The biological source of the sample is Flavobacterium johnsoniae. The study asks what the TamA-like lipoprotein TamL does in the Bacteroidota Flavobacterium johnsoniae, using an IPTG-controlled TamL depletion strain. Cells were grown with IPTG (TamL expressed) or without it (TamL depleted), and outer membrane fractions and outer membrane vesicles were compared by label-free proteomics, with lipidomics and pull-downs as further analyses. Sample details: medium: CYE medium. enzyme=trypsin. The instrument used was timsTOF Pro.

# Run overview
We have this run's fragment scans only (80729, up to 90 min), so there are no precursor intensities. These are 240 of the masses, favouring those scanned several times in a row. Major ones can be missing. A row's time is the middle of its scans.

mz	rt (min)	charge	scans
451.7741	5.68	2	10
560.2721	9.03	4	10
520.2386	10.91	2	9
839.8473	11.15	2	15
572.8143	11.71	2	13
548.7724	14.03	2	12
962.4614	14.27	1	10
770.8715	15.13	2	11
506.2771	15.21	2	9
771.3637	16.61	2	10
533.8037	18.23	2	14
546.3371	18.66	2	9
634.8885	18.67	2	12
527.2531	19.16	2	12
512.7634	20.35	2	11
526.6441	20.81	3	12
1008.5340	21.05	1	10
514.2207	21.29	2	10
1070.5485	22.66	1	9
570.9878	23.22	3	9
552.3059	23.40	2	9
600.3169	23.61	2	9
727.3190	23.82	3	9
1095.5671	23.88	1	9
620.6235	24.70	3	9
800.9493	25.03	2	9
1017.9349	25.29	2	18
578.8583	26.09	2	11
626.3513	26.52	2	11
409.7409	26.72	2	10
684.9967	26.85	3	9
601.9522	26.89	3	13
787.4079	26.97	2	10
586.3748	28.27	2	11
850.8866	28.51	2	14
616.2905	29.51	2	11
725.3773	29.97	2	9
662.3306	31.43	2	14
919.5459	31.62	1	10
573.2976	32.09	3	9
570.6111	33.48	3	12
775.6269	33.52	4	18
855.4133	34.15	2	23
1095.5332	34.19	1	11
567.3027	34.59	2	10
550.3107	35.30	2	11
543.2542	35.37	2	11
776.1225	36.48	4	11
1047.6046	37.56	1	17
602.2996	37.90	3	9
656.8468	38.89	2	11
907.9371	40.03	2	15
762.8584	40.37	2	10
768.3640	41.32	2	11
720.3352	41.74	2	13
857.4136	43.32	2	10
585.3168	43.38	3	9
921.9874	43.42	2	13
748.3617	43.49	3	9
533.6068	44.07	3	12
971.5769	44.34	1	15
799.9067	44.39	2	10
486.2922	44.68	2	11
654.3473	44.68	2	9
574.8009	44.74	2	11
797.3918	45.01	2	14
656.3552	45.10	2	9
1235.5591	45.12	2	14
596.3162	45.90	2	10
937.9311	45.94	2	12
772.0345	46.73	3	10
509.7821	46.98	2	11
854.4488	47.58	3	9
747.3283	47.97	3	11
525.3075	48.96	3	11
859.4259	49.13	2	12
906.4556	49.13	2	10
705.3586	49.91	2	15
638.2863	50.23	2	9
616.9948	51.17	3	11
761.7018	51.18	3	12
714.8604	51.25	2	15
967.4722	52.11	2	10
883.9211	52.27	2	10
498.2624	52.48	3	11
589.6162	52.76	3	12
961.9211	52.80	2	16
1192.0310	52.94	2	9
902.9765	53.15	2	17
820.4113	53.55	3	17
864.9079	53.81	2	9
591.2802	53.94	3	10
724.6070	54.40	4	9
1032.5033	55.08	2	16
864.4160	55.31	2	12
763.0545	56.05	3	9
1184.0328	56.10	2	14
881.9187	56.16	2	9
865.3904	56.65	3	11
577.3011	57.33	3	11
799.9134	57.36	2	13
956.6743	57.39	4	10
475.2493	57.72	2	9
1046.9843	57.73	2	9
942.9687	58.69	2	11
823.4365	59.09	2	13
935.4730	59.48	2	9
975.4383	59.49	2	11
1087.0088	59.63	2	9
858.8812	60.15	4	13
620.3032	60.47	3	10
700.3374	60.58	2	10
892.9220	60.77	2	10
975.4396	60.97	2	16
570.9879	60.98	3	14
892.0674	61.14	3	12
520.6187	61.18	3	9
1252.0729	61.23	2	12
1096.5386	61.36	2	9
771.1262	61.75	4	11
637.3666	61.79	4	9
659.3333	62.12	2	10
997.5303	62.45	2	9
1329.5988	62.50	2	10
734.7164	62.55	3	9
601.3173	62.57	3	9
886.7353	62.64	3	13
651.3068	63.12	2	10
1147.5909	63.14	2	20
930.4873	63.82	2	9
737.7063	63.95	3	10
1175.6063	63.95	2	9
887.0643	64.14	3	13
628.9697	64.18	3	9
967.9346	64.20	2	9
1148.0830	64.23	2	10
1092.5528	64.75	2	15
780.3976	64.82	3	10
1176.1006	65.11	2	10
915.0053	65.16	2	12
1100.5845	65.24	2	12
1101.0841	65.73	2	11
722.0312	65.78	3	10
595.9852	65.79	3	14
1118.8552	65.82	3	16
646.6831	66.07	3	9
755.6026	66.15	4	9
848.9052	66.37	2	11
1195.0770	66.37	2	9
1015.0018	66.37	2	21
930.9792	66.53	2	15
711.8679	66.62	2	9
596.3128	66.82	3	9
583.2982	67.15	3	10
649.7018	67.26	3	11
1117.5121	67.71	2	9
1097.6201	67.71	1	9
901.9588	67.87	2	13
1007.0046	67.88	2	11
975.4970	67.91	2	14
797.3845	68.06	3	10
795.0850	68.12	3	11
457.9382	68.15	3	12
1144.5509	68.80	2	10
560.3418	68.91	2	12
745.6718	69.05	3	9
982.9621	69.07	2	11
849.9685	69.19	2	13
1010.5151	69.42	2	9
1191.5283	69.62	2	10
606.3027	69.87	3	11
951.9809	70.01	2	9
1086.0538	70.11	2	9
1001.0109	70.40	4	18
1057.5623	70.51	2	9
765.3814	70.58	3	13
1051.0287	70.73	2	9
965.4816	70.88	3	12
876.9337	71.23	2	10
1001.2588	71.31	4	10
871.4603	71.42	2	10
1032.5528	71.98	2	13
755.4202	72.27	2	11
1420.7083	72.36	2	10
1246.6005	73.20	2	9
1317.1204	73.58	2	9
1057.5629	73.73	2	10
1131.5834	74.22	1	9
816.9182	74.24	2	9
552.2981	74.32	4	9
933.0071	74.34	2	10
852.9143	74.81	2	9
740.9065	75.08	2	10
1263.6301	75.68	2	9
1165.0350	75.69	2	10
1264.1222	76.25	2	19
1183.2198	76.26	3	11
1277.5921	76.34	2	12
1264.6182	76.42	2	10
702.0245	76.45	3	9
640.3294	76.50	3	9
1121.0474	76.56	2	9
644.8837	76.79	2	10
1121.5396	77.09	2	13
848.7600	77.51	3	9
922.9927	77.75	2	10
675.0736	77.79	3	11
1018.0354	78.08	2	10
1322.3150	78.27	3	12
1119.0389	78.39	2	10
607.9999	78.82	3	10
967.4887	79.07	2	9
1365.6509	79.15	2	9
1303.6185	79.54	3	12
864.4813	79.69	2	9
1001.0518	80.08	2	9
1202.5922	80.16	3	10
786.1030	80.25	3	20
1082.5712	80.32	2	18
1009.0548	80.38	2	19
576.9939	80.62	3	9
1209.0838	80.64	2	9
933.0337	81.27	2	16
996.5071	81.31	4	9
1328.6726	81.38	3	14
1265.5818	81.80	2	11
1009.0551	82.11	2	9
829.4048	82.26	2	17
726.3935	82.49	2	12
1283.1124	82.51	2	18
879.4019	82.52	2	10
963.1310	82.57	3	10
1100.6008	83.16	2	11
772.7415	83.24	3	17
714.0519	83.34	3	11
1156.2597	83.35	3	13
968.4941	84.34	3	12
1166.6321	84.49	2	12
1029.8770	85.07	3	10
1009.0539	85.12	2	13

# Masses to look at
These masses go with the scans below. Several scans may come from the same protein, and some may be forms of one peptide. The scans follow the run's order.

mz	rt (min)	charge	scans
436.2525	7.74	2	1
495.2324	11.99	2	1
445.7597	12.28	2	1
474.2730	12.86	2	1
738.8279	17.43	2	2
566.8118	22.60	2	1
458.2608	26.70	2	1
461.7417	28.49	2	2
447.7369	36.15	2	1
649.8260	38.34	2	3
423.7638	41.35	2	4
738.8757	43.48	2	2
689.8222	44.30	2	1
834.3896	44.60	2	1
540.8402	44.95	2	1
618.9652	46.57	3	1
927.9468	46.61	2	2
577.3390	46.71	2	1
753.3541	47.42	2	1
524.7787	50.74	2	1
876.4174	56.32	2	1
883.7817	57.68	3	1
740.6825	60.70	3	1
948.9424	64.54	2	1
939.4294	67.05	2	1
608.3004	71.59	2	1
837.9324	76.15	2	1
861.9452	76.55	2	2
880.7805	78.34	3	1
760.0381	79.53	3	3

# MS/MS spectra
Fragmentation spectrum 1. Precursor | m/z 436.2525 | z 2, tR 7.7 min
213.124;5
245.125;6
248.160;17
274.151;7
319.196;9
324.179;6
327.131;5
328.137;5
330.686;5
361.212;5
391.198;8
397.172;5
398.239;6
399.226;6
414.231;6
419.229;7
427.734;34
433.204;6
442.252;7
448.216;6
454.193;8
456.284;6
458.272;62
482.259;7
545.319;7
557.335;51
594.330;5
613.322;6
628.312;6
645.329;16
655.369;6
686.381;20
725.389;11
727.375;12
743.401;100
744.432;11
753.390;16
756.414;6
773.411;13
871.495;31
Suggested sequence: KGEVPVSR
Est. probability: 0.99
Source protein: beta-glucosidase (Fjoh_1564, A5FJM2)
Ion assignments:
361.21 → y3 +VSR
458.27 → y4 +P
557.34 → y5 +V
686.38 → y6 +E
743.40 → y7 +G
414.23 → b4
245.13 → y2-NH3
725.39 → y7-H2O
427.73 → precursor-NH3++
871.50 → precursor

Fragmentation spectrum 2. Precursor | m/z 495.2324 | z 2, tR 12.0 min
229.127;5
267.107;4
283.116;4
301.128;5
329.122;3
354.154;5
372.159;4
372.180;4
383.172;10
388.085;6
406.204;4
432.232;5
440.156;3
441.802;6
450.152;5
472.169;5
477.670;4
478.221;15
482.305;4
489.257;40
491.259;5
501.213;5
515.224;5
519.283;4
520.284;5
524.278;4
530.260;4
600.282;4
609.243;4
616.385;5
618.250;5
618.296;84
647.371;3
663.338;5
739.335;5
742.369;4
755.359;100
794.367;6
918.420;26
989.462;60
Suggested sequence: AYHEGWAR
Est. probability: 0.99
Source protein: Hypothetical lipoprotein (Fjoh_3523, A5FE34)
Ion assignments:
432.23 → y3 +WAR
489.26 → y4 +G
618.30 → y5 +E
755.36 → y6 +H
918.42 → y7 +Y
501.21 → b4
229.13 → y2-NH3
600.28 → y5-H2O
354.15 → b3-H2O
989.46 → precursor
267.11 → int(HE)
301.13 → int(YH)

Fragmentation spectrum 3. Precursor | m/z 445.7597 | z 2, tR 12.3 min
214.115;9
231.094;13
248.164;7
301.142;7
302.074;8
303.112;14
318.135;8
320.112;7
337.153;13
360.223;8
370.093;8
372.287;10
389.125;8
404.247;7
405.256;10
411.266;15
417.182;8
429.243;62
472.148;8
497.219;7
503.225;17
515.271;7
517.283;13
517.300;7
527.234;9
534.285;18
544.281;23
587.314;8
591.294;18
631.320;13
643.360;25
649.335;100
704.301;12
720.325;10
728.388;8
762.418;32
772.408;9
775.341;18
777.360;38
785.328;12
Suggested sequence: KINMGVTK
Est. probability: 0.98
Source protein: CarboxypepD_reg-like domain-containing protein (SAMN05444388_101465, A0A1M5GLI3)
Ion assignments:
248.16 → y2 +TK
404.25 → y4 +GV
649.34 → y6 +NM
762.42 → y7 +I
544.28 → b5
643.36 → b6 +V
517.28 → y5-H2O
631.32 → y6-H2O
303.11 → int(NMG)

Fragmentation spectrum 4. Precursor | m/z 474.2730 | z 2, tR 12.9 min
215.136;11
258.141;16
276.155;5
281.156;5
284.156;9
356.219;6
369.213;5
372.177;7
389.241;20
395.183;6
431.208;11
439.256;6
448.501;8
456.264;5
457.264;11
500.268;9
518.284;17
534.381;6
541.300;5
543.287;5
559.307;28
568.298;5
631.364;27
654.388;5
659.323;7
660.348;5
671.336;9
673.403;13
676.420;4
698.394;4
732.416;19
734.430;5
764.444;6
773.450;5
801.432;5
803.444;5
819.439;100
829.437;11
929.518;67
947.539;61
Suggested sequence: KSTLEIEK
Est. probability: 0.99
Source protein: Histone H1 (Fjoh_4365, A5FBN9)
Ion assignments:
276.16 → y2 +EK
389.24 → y3 +I
518.28 → y4 +E
631.36 → y5 +L
732.42 → y6 +T
819.44 → y7 +S
559.31 → b5
801.43 → b7 +IE
258.14 → y2-H2O
500.27 → y4-H2O
541.30 → b5-H2O
654.39 → b6-H2O
947.54 → precursor
356.22 → int(LEI)
372.18 → int(EIE)
457.26 → int(TLEI)

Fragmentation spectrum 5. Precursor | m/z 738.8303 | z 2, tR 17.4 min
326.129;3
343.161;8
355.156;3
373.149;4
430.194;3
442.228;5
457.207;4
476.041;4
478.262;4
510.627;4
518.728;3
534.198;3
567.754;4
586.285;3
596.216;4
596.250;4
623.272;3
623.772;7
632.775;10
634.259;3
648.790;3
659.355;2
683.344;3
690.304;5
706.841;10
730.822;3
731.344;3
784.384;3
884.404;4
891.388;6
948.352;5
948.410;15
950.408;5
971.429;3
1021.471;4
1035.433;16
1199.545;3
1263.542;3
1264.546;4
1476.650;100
Suggested sequence: NVEVSGPYM(ox)HDGR
Est. probability: 0.99
Source protein: Cytochrome c peroxidase (SAMN05444388_102589, A0A1M6WM85)
Ion assignments:
891.39 → y7
948.41 → y8 +G
1035.43 → y9 +S
567.75 → y10++ +V
1263.54 → y11 +E
343.16 → b3 +NVE
442.23 → b4 +V
586.29 → b6 +SG
683.34 → b7 +P
623.27 → b11++
884.40 → y8-CH4SO
971.43 → y9-CH4SO
1199.55 → y11-CH4SO
623.77 → y11-NH3++
326.13 → b3-NH3
1476.65 → precursor

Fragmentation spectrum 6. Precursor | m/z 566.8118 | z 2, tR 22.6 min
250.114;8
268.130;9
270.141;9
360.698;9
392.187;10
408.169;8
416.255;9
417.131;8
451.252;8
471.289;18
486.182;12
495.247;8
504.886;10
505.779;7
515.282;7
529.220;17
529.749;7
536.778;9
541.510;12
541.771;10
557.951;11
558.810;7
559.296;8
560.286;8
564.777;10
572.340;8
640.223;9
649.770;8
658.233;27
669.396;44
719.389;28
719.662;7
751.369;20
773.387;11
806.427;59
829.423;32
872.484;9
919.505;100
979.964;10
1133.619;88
Suggested sequence: NVISSLKEDK
Est. probability: 0.90
Source protein: Uncharacterized membrane protein (SAMN05444388_105252, A0A1M5P6I6)
Ion assignments:
719.39 → y6
806.43 → y7 +S
919.51 → y8 +I
451.25 → y8-H2O++

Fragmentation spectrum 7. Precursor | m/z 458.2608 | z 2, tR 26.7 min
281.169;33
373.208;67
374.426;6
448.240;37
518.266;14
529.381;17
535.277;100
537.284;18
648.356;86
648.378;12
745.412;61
Suggested sequence: GIPLSATEK
Est. probability: 0.99
Source protein: Cytochrome c peroxidase (SAMN05444388_102589, A0A1M6WM85)
Ion assignments:
448.24 → y4
535.28 → y5 +S
648.36 → y6 +L
745.41 → y7 +P
373.21 → y7++

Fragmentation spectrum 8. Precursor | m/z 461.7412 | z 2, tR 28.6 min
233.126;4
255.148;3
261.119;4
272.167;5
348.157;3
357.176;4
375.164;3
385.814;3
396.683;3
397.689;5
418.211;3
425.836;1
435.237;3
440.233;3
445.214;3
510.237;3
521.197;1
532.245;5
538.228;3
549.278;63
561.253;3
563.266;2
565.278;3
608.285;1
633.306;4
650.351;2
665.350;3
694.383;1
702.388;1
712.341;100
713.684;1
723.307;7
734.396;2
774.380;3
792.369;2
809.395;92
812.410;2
Suggested sequence: LPYNYPR
Est. probability: 0.99
Source protein: beta-glucosidase (Fjoh_1564, A5FJM2)
Ion assignments:
435.24 → y3 +YPR
549.28 → y4 +N
712.34 → y5 +Y
809.40 → y6 +P
255.15 → y2-NH3
418.21 → y3-NH3
792.37 → y6-NH3
633.31 → b5-H2O
375.16 → int(PYN)
538.23 → int(PYNY)

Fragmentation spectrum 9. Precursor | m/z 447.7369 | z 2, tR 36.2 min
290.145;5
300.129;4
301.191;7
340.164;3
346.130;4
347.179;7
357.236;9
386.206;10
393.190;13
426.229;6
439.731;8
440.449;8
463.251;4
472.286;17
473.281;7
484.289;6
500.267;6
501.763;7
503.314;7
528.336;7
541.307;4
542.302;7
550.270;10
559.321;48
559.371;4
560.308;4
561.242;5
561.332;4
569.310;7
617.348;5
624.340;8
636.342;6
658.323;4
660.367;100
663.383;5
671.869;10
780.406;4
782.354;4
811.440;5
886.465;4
Suggested sequence: SFTSPLSR
Est. probability: 0.75
Source protein: CarboxypepD_reg-like domain-containing protein (SAMN05444388_101465, A0A1M5GLI3), if the peptide is right
Ion assignments:
472.29 → y4
559.32 → y5 +S
660.37 → y6 +T
541.31 → y5-H2O
542.30 → y5-NH3

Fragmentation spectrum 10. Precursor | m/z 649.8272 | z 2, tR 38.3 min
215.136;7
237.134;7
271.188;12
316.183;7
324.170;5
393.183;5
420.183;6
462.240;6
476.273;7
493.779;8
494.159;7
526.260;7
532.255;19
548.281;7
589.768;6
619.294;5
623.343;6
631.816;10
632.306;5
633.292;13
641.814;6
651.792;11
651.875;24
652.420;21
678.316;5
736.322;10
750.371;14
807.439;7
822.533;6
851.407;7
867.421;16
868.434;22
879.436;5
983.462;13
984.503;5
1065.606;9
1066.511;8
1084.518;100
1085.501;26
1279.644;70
Suggested sequence: TLTDTQYLTDK
Est. probability: 0.99
Source protein: Cytochrome c peroxidase (SAMN05444388_102589, A0A1M6WM85)
Ion assignments:
476.27 → y4
868.43 → y7 +TQY
983.46 → y8 +D
1084.52 → y9 +T
215.14 → b2 +TL
316.18 → b3 +T
532.26 → b5 +DT
750.37 → y6-NH3
851.41 → y7-NH3
1066.51 → y9-H2O

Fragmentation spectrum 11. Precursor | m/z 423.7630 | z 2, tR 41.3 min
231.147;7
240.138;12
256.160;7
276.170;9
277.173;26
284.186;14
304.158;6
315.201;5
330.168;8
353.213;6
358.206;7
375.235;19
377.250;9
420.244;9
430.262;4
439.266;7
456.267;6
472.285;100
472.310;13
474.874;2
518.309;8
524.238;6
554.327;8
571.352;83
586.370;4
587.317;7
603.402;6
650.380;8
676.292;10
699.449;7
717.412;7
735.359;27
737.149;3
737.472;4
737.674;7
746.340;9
Suggested sequence: FKVPSLR
Est. probability: 0.98
Source protein: Cytochrome c peroxidase (SAMN05444388_102589, A0A1M6WM85)
Ion assignments:
571.35 → y5
699.45 → y6 +K
276.17 → b2 +FK
375.24 → b3 +V
472.29 → b4 +P
554.33 → y5-NH3
277.17 → y5-H2O++
358.21 → b3-NH3

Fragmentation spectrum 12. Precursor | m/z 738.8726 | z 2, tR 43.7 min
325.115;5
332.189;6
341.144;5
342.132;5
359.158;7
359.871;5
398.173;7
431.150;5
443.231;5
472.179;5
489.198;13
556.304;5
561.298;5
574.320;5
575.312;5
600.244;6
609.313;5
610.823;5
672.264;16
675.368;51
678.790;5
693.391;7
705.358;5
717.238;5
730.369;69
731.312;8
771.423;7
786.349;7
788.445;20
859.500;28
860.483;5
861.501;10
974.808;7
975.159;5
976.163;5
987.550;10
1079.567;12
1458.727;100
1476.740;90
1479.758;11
Suggested sequence: QETMQAITIEANK
Est. probability: 0.99
Source protein: beta-glucosidase (Fjoh_1564, A5FJM2)
Ion assignments:
332.19 → y3 +ANK
574.32 → y5 +IE
675.37 → y6 +T
788.45 → y7 +I
859.50 → y8 +A
987.55 → y9 +Q
359.16 → b3 +QET
443.23 → y4-H2O
556.30 → y5-H2O
771.42 → y7-NH3
341.14 → b3-H2O
342.13 → b3-NH3
472.18 → b4-H2O
600.24 → b5-H2O
672.26 → b6-NH3
730.37 → precursor-NH3++
1476.74 → precursor

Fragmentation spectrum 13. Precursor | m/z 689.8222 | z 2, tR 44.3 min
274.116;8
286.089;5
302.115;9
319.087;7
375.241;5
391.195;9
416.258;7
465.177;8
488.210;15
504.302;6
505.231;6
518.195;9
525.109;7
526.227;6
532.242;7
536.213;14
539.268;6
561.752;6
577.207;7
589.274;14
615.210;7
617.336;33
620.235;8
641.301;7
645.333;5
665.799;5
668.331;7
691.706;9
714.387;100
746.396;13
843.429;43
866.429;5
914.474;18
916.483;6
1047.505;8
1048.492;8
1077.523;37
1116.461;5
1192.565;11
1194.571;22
Suggested sequence: WDYAEPNSGLAR
Est. probability: 0.99
Source protein: Hypothetical lipoprotein (Fjoh_3523, A5FE34)
Ion assignments:
416.26 → y4
617.34 → y6 +NS
714.39 → y7 +P
843.43 → y8 +E
914.47 → y9 +A
1077.52 → y10 +Y
539.27 → y10++
1192.57 → y11 +D
302.12 → b2 +WD
465.18 → b3 +Y
536.21 → b4 +A
518.20 → b4-H2O
1116.46 → b10-NH3
274.12 → a2

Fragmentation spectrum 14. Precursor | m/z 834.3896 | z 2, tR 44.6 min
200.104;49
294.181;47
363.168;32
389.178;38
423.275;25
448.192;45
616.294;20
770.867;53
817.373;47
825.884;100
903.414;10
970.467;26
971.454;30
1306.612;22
Suggested sequence: QAYTAYGFDDNKFK
Est. probability: 0.80
Source protein: CarboxypepD_reg-like domain-containing protein (SAMN05444388_101465, A0A1M5GLI3), if the peptide is right
Ion assignments:
294.18 → y2 +FK
970.47 → y8
200.10 → b2 +QA
363.17 → b3 +Y
825.88 → precursor-NH3++

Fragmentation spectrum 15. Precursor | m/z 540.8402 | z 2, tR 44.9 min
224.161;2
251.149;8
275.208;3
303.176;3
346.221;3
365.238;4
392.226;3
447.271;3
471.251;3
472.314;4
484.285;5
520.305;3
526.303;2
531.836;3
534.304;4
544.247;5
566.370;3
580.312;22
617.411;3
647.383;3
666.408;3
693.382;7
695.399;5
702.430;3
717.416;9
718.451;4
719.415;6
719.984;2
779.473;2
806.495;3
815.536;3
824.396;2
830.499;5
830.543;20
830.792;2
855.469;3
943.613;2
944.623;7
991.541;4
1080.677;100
Suggested sequence: HLITDILKK
Est. probability: 0.99
Source protein: beta-glucosidase (Fjoh_1564, A5FJM2)
Ion assignments:
275.21 → y2 +KK
830.54 → y7
943.61 → y8 +L
472.31 → y8++
251.15 → b2 +HL
580.31 → b5 +ITD
693.38 → b6 +I
346.22 → b3-H2O
447.27 → b4-H2O
531.84 → precursor-H2O++
1080.68 → precursor

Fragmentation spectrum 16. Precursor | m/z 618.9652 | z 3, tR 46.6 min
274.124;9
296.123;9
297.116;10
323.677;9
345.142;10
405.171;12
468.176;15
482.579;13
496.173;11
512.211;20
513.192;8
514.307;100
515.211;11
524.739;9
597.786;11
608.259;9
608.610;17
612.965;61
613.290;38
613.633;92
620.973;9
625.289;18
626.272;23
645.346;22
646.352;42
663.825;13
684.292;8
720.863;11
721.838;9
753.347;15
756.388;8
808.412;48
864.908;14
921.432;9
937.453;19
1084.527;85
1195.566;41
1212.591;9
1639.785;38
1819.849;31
Suggested sequence: QSEANIQFEYMPNRK
Est. probability: 0.99
Source protein: CarboxypepD_reg-like domain-containing protein (SAMN05444388_101465, A0A1M5GLI3)
Ion assignments:
514.31 → y4
645.35 → y5 +M
808.41 → y6 +Y
937.45 → y7 +E
1084.53 → y8 +F
1212.59 → y9 +Q
1639.79 → y13
345.14 → b3 +QSE
1195.57 → y9-NH3
597.79 → y9-H2O++
512.21 → b5-H2O
513.19 → b5-NH3
625.29 → b6-H2O
626.27 → b6-NH3
753.35 → b7-H2O
612.97 → precursor-H2O+++
613.29 → precursor-NH3+++

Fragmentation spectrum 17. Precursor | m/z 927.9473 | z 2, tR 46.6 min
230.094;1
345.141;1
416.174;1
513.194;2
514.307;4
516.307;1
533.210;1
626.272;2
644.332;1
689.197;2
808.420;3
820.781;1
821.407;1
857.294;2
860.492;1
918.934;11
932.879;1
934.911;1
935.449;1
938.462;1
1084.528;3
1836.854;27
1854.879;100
The same neutral mass as scan 16, in a different charge state and at about the same time. Recurring here: that scan's b3, y4, y6 and y8.
Suggested sequence: QSEANIQFEYMPNRK
Est. probability: 0.90
Source protein: CarboxypepD_reg-like domain-containing protein (SAMN05444388_101465, A0A1M5GLI3)
Ion assignments:
514.31 → y4
808.42 → y6 +YM
1084.53 → y8 +FE
345.14 → b3 +QSE
416.17 → b4 +A
513.19 → b5-NH3
626.27 → b6-NH3
918.93 → precursor-H2O++
1854.88 → precursor

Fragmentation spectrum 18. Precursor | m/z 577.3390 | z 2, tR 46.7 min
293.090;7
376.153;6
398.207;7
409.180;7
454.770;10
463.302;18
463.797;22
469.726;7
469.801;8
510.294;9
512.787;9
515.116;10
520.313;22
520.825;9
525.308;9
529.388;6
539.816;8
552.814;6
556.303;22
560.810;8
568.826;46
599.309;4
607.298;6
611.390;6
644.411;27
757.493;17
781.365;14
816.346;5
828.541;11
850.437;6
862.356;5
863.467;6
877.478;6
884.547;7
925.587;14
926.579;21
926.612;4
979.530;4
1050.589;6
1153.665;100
Suggested sequence: NNPALDILRK
Est. probability: 0.99
Source protein: CarboxypepD_reg-like domain-containing protein (SAMN05444388_101465, A0A1M5GLI3)
Ion assignments:
529.39 → y4
644.41 → y5 +D
757.49 → y6 +L
828.54 → y7 +A
925.59 → y8 +P
463.30 → y8++
520.31 → y9++ +N
568.83 → precursor-NH3++
1153.67 → precursor
510.29 → int(PALDI)

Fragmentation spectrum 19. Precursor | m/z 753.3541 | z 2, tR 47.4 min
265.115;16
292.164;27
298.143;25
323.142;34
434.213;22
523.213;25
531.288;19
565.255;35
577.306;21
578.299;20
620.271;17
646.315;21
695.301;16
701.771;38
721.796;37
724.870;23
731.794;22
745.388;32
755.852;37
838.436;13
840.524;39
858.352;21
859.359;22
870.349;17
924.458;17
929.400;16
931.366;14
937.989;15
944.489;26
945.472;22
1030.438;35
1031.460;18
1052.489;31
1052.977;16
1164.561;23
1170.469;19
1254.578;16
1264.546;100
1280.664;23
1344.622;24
Suggested sequence: LQAYTAYGFDDNK
Est. probability: 0.90
Source protein: CarboxypepD_reg-like domain-containing protein (SAMN05444388_101465, A0A1M5GLI3)
Ion assignments:
695.30 → y6
858.35 → y7 +Y
929.40 → y8 +A
1030.44 → y9 +T
1264.55 → y11 +AY
577.31 → b5
620.27 → y5-H2O
859.36 → y7 isotope

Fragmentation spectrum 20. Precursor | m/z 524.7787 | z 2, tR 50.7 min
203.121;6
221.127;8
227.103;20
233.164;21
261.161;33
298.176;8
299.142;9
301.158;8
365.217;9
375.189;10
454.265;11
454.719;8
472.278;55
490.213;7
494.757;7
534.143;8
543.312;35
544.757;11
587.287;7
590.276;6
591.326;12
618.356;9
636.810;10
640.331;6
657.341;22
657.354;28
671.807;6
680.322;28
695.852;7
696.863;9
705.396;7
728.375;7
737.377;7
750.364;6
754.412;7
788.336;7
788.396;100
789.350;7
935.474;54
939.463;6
Suggested sequence: LFMNAPEVK
Est. probability: 0.99
Source protein: Hypothetical lipoprotein (Fjoh_3523, A5FE34)
Ion assignments:
472.28 → y4
543.31 → y5 +A
657.35 → y6 +N
788.40 → y7 +M
935.47 → y8 +F
261.16 → b2 +LF
454.27 → y4-H2O
640.33 → y6-NH3
233.16 → a2
227.10 → int(PE)

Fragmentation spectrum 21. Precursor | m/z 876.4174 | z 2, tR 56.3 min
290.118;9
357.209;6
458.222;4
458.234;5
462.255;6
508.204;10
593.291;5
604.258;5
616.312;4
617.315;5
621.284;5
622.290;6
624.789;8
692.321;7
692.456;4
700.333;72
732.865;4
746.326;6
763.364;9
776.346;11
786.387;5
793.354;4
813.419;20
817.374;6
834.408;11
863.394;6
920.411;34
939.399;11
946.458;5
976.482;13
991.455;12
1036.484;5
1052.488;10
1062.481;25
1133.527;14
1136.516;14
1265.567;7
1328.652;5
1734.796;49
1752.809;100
Suggested sequence: MSAVVQC(cam)YLPGNEGAR
Est. probability: 0.90
Source protein: beta-glucosidase (Fjoh_1564, A5FJM2)
Ion assignments:
700.33 → y7
813.42 → y8 +L
976.48 → y9 +Y
1136.52 → y10 +C(cam)
290.12 → b3 +MSA
616.31 → b6 +VVQ
776.35 → b7 +C(cam)
939.40 → b8 +Y
1052.49 → b9 +L
357.21 → int(SAVV)

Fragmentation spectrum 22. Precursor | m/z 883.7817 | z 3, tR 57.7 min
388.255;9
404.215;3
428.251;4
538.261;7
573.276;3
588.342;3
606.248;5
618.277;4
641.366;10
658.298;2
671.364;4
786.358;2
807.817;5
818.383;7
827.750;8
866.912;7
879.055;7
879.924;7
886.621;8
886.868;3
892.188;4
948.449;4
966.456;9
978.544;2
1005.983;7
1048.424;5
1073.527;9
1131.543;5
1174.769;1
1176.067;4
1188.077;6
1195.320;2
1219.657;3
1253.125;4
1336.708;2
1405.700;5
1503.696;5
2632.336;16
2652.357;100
Suggested sequence: LGKENVLYTAGADLEKEDDAEIQK
Est. probability: 0.90
Source protein: beta-glucosidase (Fjoh_1564, A5FJM2)
Ion assignments:
388.26 → y3 +IQK
588.34 → y5 +AE
818.38 → y7 +DD
538.26 → y9++ +KE
1503.70 → y13
866.91 → y16++ +TAG
948.45 → y17++ +Y
1176.07 → y21++
428.25 → b4
641.37 → b6 +NV
1131.54 → b21++
1188.08 → b22++ +I

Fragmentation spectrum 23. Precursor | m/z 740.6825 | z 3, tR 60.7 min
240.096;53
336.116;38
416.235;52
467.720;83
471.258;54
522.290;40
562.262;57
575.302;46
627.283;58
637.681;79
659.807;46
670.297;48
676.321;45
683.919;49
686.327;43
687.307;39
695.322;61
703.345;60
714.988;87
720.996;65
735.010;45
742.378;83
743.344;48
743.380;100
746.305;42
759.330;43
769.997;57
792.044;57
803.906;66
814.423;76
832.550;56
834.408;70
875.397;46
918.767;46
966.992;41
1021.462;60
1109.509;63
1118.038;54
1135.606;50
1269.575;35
Suggested sequence: RNEAGGTFTSEEQAGYDLFK
Est. probability: 0.90
Source protein: Cytochrome c peroxidase (SAMN05444388_102589, A0A1M6WM85)
Ion assignments:
522.29 → y4
742.38 → y6 +GY
875.40 → y16++
467.72 → b9++
1021.46 → b10 +S
759.33 → b15-H2O++
336.12 → int(GYD)

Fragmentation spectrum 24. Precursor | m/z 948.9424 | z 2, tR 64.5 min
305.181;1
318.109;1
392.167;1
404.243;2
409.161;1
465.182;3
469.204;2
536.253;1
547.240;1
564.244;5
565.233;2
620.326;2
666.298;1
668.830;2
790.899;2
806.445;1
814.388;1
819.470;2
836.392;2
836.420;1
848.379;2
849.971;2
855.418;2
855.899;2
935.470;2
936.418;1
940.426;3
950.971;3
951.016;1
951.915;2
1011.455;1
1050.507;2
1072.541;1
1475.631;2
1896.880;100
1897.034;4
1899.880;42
Suggested sequence: GMEFVFNHVDTSEVTGK
Est. probability: 0.90
Source protein: CarboxypepD_reg-like domain-containing protein (SAMN05444388_101465, A0A1M5GLI3)
Ion assignments:
305.18 → y3 +TGK
404.24 → y4 +V
620.33 → y6 +SE
836.39 → y8 +DT
935.47 → y9 +V
1072.54 → y10 +H
318.11 → b3 +GME
465.18 → b4 +F
564.24 → b5 +V
1475.63 → b13-H2O
536.25 → a5
940.43 → precursor-NH3++
1896.88 → precursor

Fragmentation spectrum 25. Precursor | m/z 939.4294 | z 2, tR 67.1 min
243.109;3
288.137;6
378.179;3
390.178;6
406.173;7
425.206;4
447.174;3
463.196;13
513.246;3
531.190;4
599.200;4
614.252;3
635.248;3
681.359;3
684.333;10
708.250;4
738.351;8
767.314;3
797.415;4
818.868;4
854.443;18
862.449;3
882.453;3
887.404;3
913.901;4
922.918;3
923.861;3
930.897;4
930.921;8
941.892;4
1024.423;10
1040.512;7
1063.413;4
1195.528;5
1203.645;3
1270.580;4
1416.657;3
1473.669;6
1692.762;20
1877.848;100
Suggested sequence: NAGYGPDYWGLTASYSR
Est. probability: 0.99
Source protein: Hypothetical lipoprotein (Fjoh_3523, A5FE34)
Ion assignments:
425.21 → y3 +YSR
684.33 → y6 +TAS
797.42 → y7 +L
854.44 → y8 +G
1040.51 → y9 +W
1692.76 → y15
243.11 → b3 +NAG
406.17 → b4 +Y
463.20 → b5 +G
1024.42 → b9
1063.41 → b10-H2O
378.18 → a4
930.92 → precursor-NH3++
1877.85 → precursor

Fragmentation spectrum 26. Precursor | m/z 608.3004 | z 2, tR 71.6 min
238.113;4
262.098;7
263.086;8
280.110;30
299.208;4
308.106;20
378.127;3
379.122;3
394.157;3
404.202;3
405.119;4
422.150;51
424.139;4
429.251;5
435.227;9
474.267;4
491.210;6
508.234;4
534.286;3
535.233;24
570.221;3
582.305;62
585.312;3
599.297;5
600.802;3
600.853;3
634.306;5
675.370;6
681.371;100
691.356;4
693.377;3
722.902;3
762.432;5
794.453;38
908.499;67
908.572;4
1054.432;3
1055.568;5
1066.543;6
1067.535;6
Suggested sequence: C(cam)FNIVFYPR
Est. probability: 0.99
Source protein: CarboxypepD_reg-like domain-containing protein (SAMN05444388_101465, A0A1M5GLI3)
Ion assignments:
582.31 → y4
681.37 → y5 +V
794.45 → y6 +I
908.50 → y7 +N
1055.57 → y8 +F
308.11 → b2 +C(cam)F
422.15 → b3 +N
535.23 → b4 +I
634.31 → b5 +V
405.12 → b3-NH3
280.11 → a2
394.16 → a3
599.30 → precursor-H2O++

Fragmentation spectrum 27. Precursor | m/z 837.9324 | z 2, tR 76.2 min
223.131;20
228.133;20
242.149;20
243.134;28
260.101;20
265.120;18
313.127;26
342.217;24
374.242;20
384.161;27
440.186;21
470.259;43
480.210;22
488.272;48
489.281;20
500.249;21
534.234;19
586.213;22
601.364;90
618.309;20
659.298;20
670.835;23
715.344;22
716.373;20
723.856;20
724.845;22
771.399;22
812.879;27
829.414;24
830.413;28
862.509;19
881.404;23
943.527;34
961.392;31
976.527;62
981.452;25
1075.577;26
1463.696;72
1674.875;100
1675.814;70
Suggested sequence: VQIEMMNDILNQVK
Est. probability: 0.90
Source protein: Uncharacterized membrane protein (SAMN05444388_105252, A0A1M5P6I6)
Ion assignments:
374.24 → y3 +QVK
601.36 → y5 +LN
228.13 → b2 +VQ
470.26 → b4 +IE
829.41 → precursor-NH3++

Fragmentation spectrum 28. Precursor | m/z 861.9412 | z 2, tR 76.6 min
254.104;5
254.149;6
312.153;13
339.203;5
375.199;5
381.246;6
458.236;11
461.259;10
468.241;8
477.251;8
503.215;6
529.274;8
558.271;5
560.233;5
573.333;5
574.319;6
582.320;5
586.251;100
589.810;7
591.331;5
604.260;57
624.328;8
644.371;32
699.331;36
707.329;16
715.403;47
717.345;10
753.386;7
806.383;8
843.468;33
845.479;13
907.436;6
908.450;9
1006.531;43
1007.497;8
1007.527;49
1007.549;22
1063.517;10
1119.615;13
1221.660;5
Suggested sequence: (pyro)-QYDLTIYQAAINAGAK
Est. probability: 0.90
Source protein: beta-glucosidase (Fjoh_1564, A5FJM2)
Ion assignments:
573.33 → y6
644.37 → y7 +A
715.40 → y8 +A
843.47 → y9 +Q
1006.53 → y10 +Y
1119.62 → y11 +I
503.22 → b4
604.26 → b5 +T
717.35 → b6 +I
586.25 → b5-H2O
699.33 → b6-H2O
1007.53 → y10 isotope

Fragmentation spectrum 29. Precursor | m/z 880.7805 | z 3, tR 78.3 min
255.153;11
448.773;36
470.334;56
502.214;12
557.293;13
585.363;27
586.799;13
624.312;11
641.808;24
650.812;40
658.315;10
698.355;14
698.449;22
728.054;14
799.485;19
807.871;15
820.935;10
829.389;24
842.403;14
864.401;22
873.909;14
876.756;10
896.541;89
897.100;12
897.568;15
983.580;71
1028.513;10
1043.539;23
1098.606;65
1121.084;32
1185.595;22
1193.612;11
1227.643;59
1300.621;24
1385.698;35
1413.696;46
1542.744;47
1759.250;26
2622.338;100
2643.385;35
Suggested sequence: GTLEGVLDHYASGIEDSPTLDPILK
Est. probability: 0.90
Source protein: Cytochrome c peroxidase (SAMN05444388_102589, A0A1M6WM85)
Ion assignments:
470.33 → y4
585.36 → y5 +D
698.45 → y6 +L
799.49 → y7 +T
896.54 → y8 +P
448.77 → y8++
983.58 → y9 +S
1098.61 → y10 +D
1227.64 → y11 +E
557.29 → b6
1300.62 → b13
650.81 → b13++
1413.70 → b14 +I
1542.74 → b15 +E
829.39 → b16++ +D
1028.51 → b20++
641.81 → b13-H2O++
698.36 → b14-H2O++
1385.70 → a14

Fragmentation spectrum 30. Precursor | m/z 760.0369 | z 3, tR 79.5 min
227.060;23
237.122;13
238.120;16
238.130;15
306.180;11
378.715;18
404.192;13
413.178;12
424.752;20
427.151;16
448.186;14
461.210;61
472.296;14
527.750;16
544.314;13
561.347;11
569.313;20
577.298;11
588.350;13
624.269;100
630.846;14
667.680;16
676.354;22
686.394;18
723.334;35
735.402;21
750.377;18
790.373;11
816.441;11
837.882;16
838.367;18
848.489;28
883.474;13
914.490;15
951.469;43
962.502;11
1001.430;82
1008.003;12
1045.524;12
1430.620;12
Suggested sequence: TYLPIFINESVYDVYGDNR
Est. probability: 0.99
Source protein: CarboxypepD_reg-like domain-containing protein (SAMN05444388_101465, A0A1M5GLI3)
Ion assignments:
404.19 → y3 +DNR
461.21 → y4 +G
624.27 → y5 +Y
723.33 → y6 +V
838.37 → y7 +D
1001.43 → y8 +Y
1430.62 → y12
588.35 → b5
735.40 → b6 +F
848.49 → b7 +I
237.12 → a2

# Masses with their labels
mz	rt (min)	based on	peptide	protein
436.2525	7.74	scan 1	KGEVPVSR	beta-glucosidase (A5FJM2)
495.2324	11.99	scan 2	AYHEGWAR	Hypothetical lipoprotein (A5FE34)
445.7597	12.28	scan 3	KINMGVTK	CarboxypepD_reg-like domain-containing protein (A0A1M5GLI3)
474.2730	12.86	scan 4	KSTLEIEK	Histone H1 (A5FBN9)
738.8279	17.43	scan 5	NVEVSGPYM(ox)HDGR	Cytochrome c peroxidase (A0A1M6WM85)
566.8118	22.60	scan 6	NVISSLKEDK	Uncharacterized membrane protein (A0A1M5P6I6)
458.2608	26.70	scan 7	GIPLSATEK	Cytochrome c peroxidase (A0A1M6WM85)
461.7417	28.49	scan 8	LPYNYPR	beta-glucosidase (A5FJM2)
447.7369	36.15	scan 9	SFTSPLSR (uncertain)	CarboxypepD_reg-like domain-containing protein (A0A1M5GLI3), if the peptide is right
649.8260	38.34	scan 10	TLTDTQYLTDK	Cytochrome c peroxidase (A0A1M6WM85)
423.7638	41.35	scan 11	FKVPSLR	Cytochrome c peroxidase (A0A1M6WM85)
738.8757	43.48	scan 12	QETMQAITIEANK	beta-glucosidase (A5FJM2)
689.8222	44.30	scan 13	WDYAEPNSGLAR	Hypothetical lipoprotein (A5FE34)
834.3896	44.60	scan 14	QAYTAYGFDDNKFK (uncertain)	CarboxypepD_reg-like domain-containing protein (A0A1M5GLI3), if the peptide is right
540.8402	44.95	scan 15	HLITDILKK	beta-glucosidase (A5FJM2)
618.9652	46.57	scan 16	QSEANIQFEYMPNRK	CarboxypepD_reg-like domain-containing protein (A0A1M5GLI3)
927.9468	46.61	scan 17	QSEANIQFEYMPNRK	CarboxypepD_reg-like domain-containing protein (A0A1M5GLI3)
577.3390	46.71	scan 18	NNPALDILRK	CarboxypepD_reg-like domain-containing protein (A0A1M5GLI3)
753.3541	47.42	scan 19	LQAYTAYGFDDNK	CarboxypepD_reg-like domain-containing protein (A0A1M5GLI3)
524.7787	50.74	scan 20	LFMNAPEVK	Hypothetical lipoprotein (A5FE34)
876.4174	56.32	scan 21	MSAVVQC(cam)YLPGNEGAR	beta-glucosidase (A5FJM2)
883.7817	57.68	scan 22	LGKENVLYTAGADLEKEDDAEIQK	beta-glucosidase (A5FJM2)
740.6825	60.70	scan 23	RNEAGGTFTSEEQAGYDLFK	Cytochrome c peroxidase (A0A1M6WM85)
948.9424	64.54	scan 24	GMEFVFNHVDTSEVTGK	CarboxypepD_reg-like domain-containing protein (A0A1M5GLI3)
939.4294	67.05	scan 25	NAGYGPDYWGLTASYSR	Hypothetical lipoprotein (A5FE34)
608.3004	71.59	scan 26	C(cam)FNIVFYPR	CarboxypepD_reg-like domain-containing protein (A0A1M5GLI3)
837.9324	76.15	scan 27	VQIEMMNDILNQVK	Uncharacterized membrane protein (A0A1M5P6I6)
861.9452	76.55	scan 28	(pyro)-QYDLTIYQAAINAGAK	beta-glucosidase (A5FJM2)
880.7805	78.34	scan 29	GTLEGVLDHYASGIEDSPTLDPILK	Cytochrome c peroxidase (A0A1M6WM85)
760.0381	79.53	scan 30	TYLPIFINESVYDVYGDNR	CarboxypepD_reg-like domain-containing protein (A0A1M5GLI3)

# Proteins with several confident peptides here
- Scans 1, 8, 12, 15, 21, 22 and 28: 7 peptides of beta-glucosidase (Fjoh_1564, A5FJM2). These scans cover residues 98-110, 251-266, 285-293, 354-361, 471-494, 563-578 and 594-600 of its 755 residues.
- Scans 2, 13, 20 and 25: 4 peptides of Hypothetical lipoprotein (Fjoh_3523, A5FE34). These scans cover residues 54-65, 243-250, 323-339 and 434-442 of its 457 residues.
- Scans 3, 16, 17, 18, 19, 24, 26 and 30: 7 peptides of CarboxypepD_reg-like domain-containing protein (SAMN05444388_101465, A0A1M5GLI3). These scans cover residues 124-133, 176-211, 285-293, 315-322, 492-504 and 623-637 of its 841 residues. Scans 9 and 14 may belong here too.
- Scans 5, 7, 10, 11, 23 and 29: 6 peptides of Cytochrome c peroxidase (SAMN05444388_102589, A0A1M6WM85). These scans cover residues 199-218, 264-283, 285-309, 315-323 and 332-342 of its 347 residues.
- Scans 6 and 27: 2 peptides of Uncharacterized membrane protein (SAMN05444388_105252, A0A1M5P6I6). These scans cover residues 78-87 and 219-232 of its 233 residues.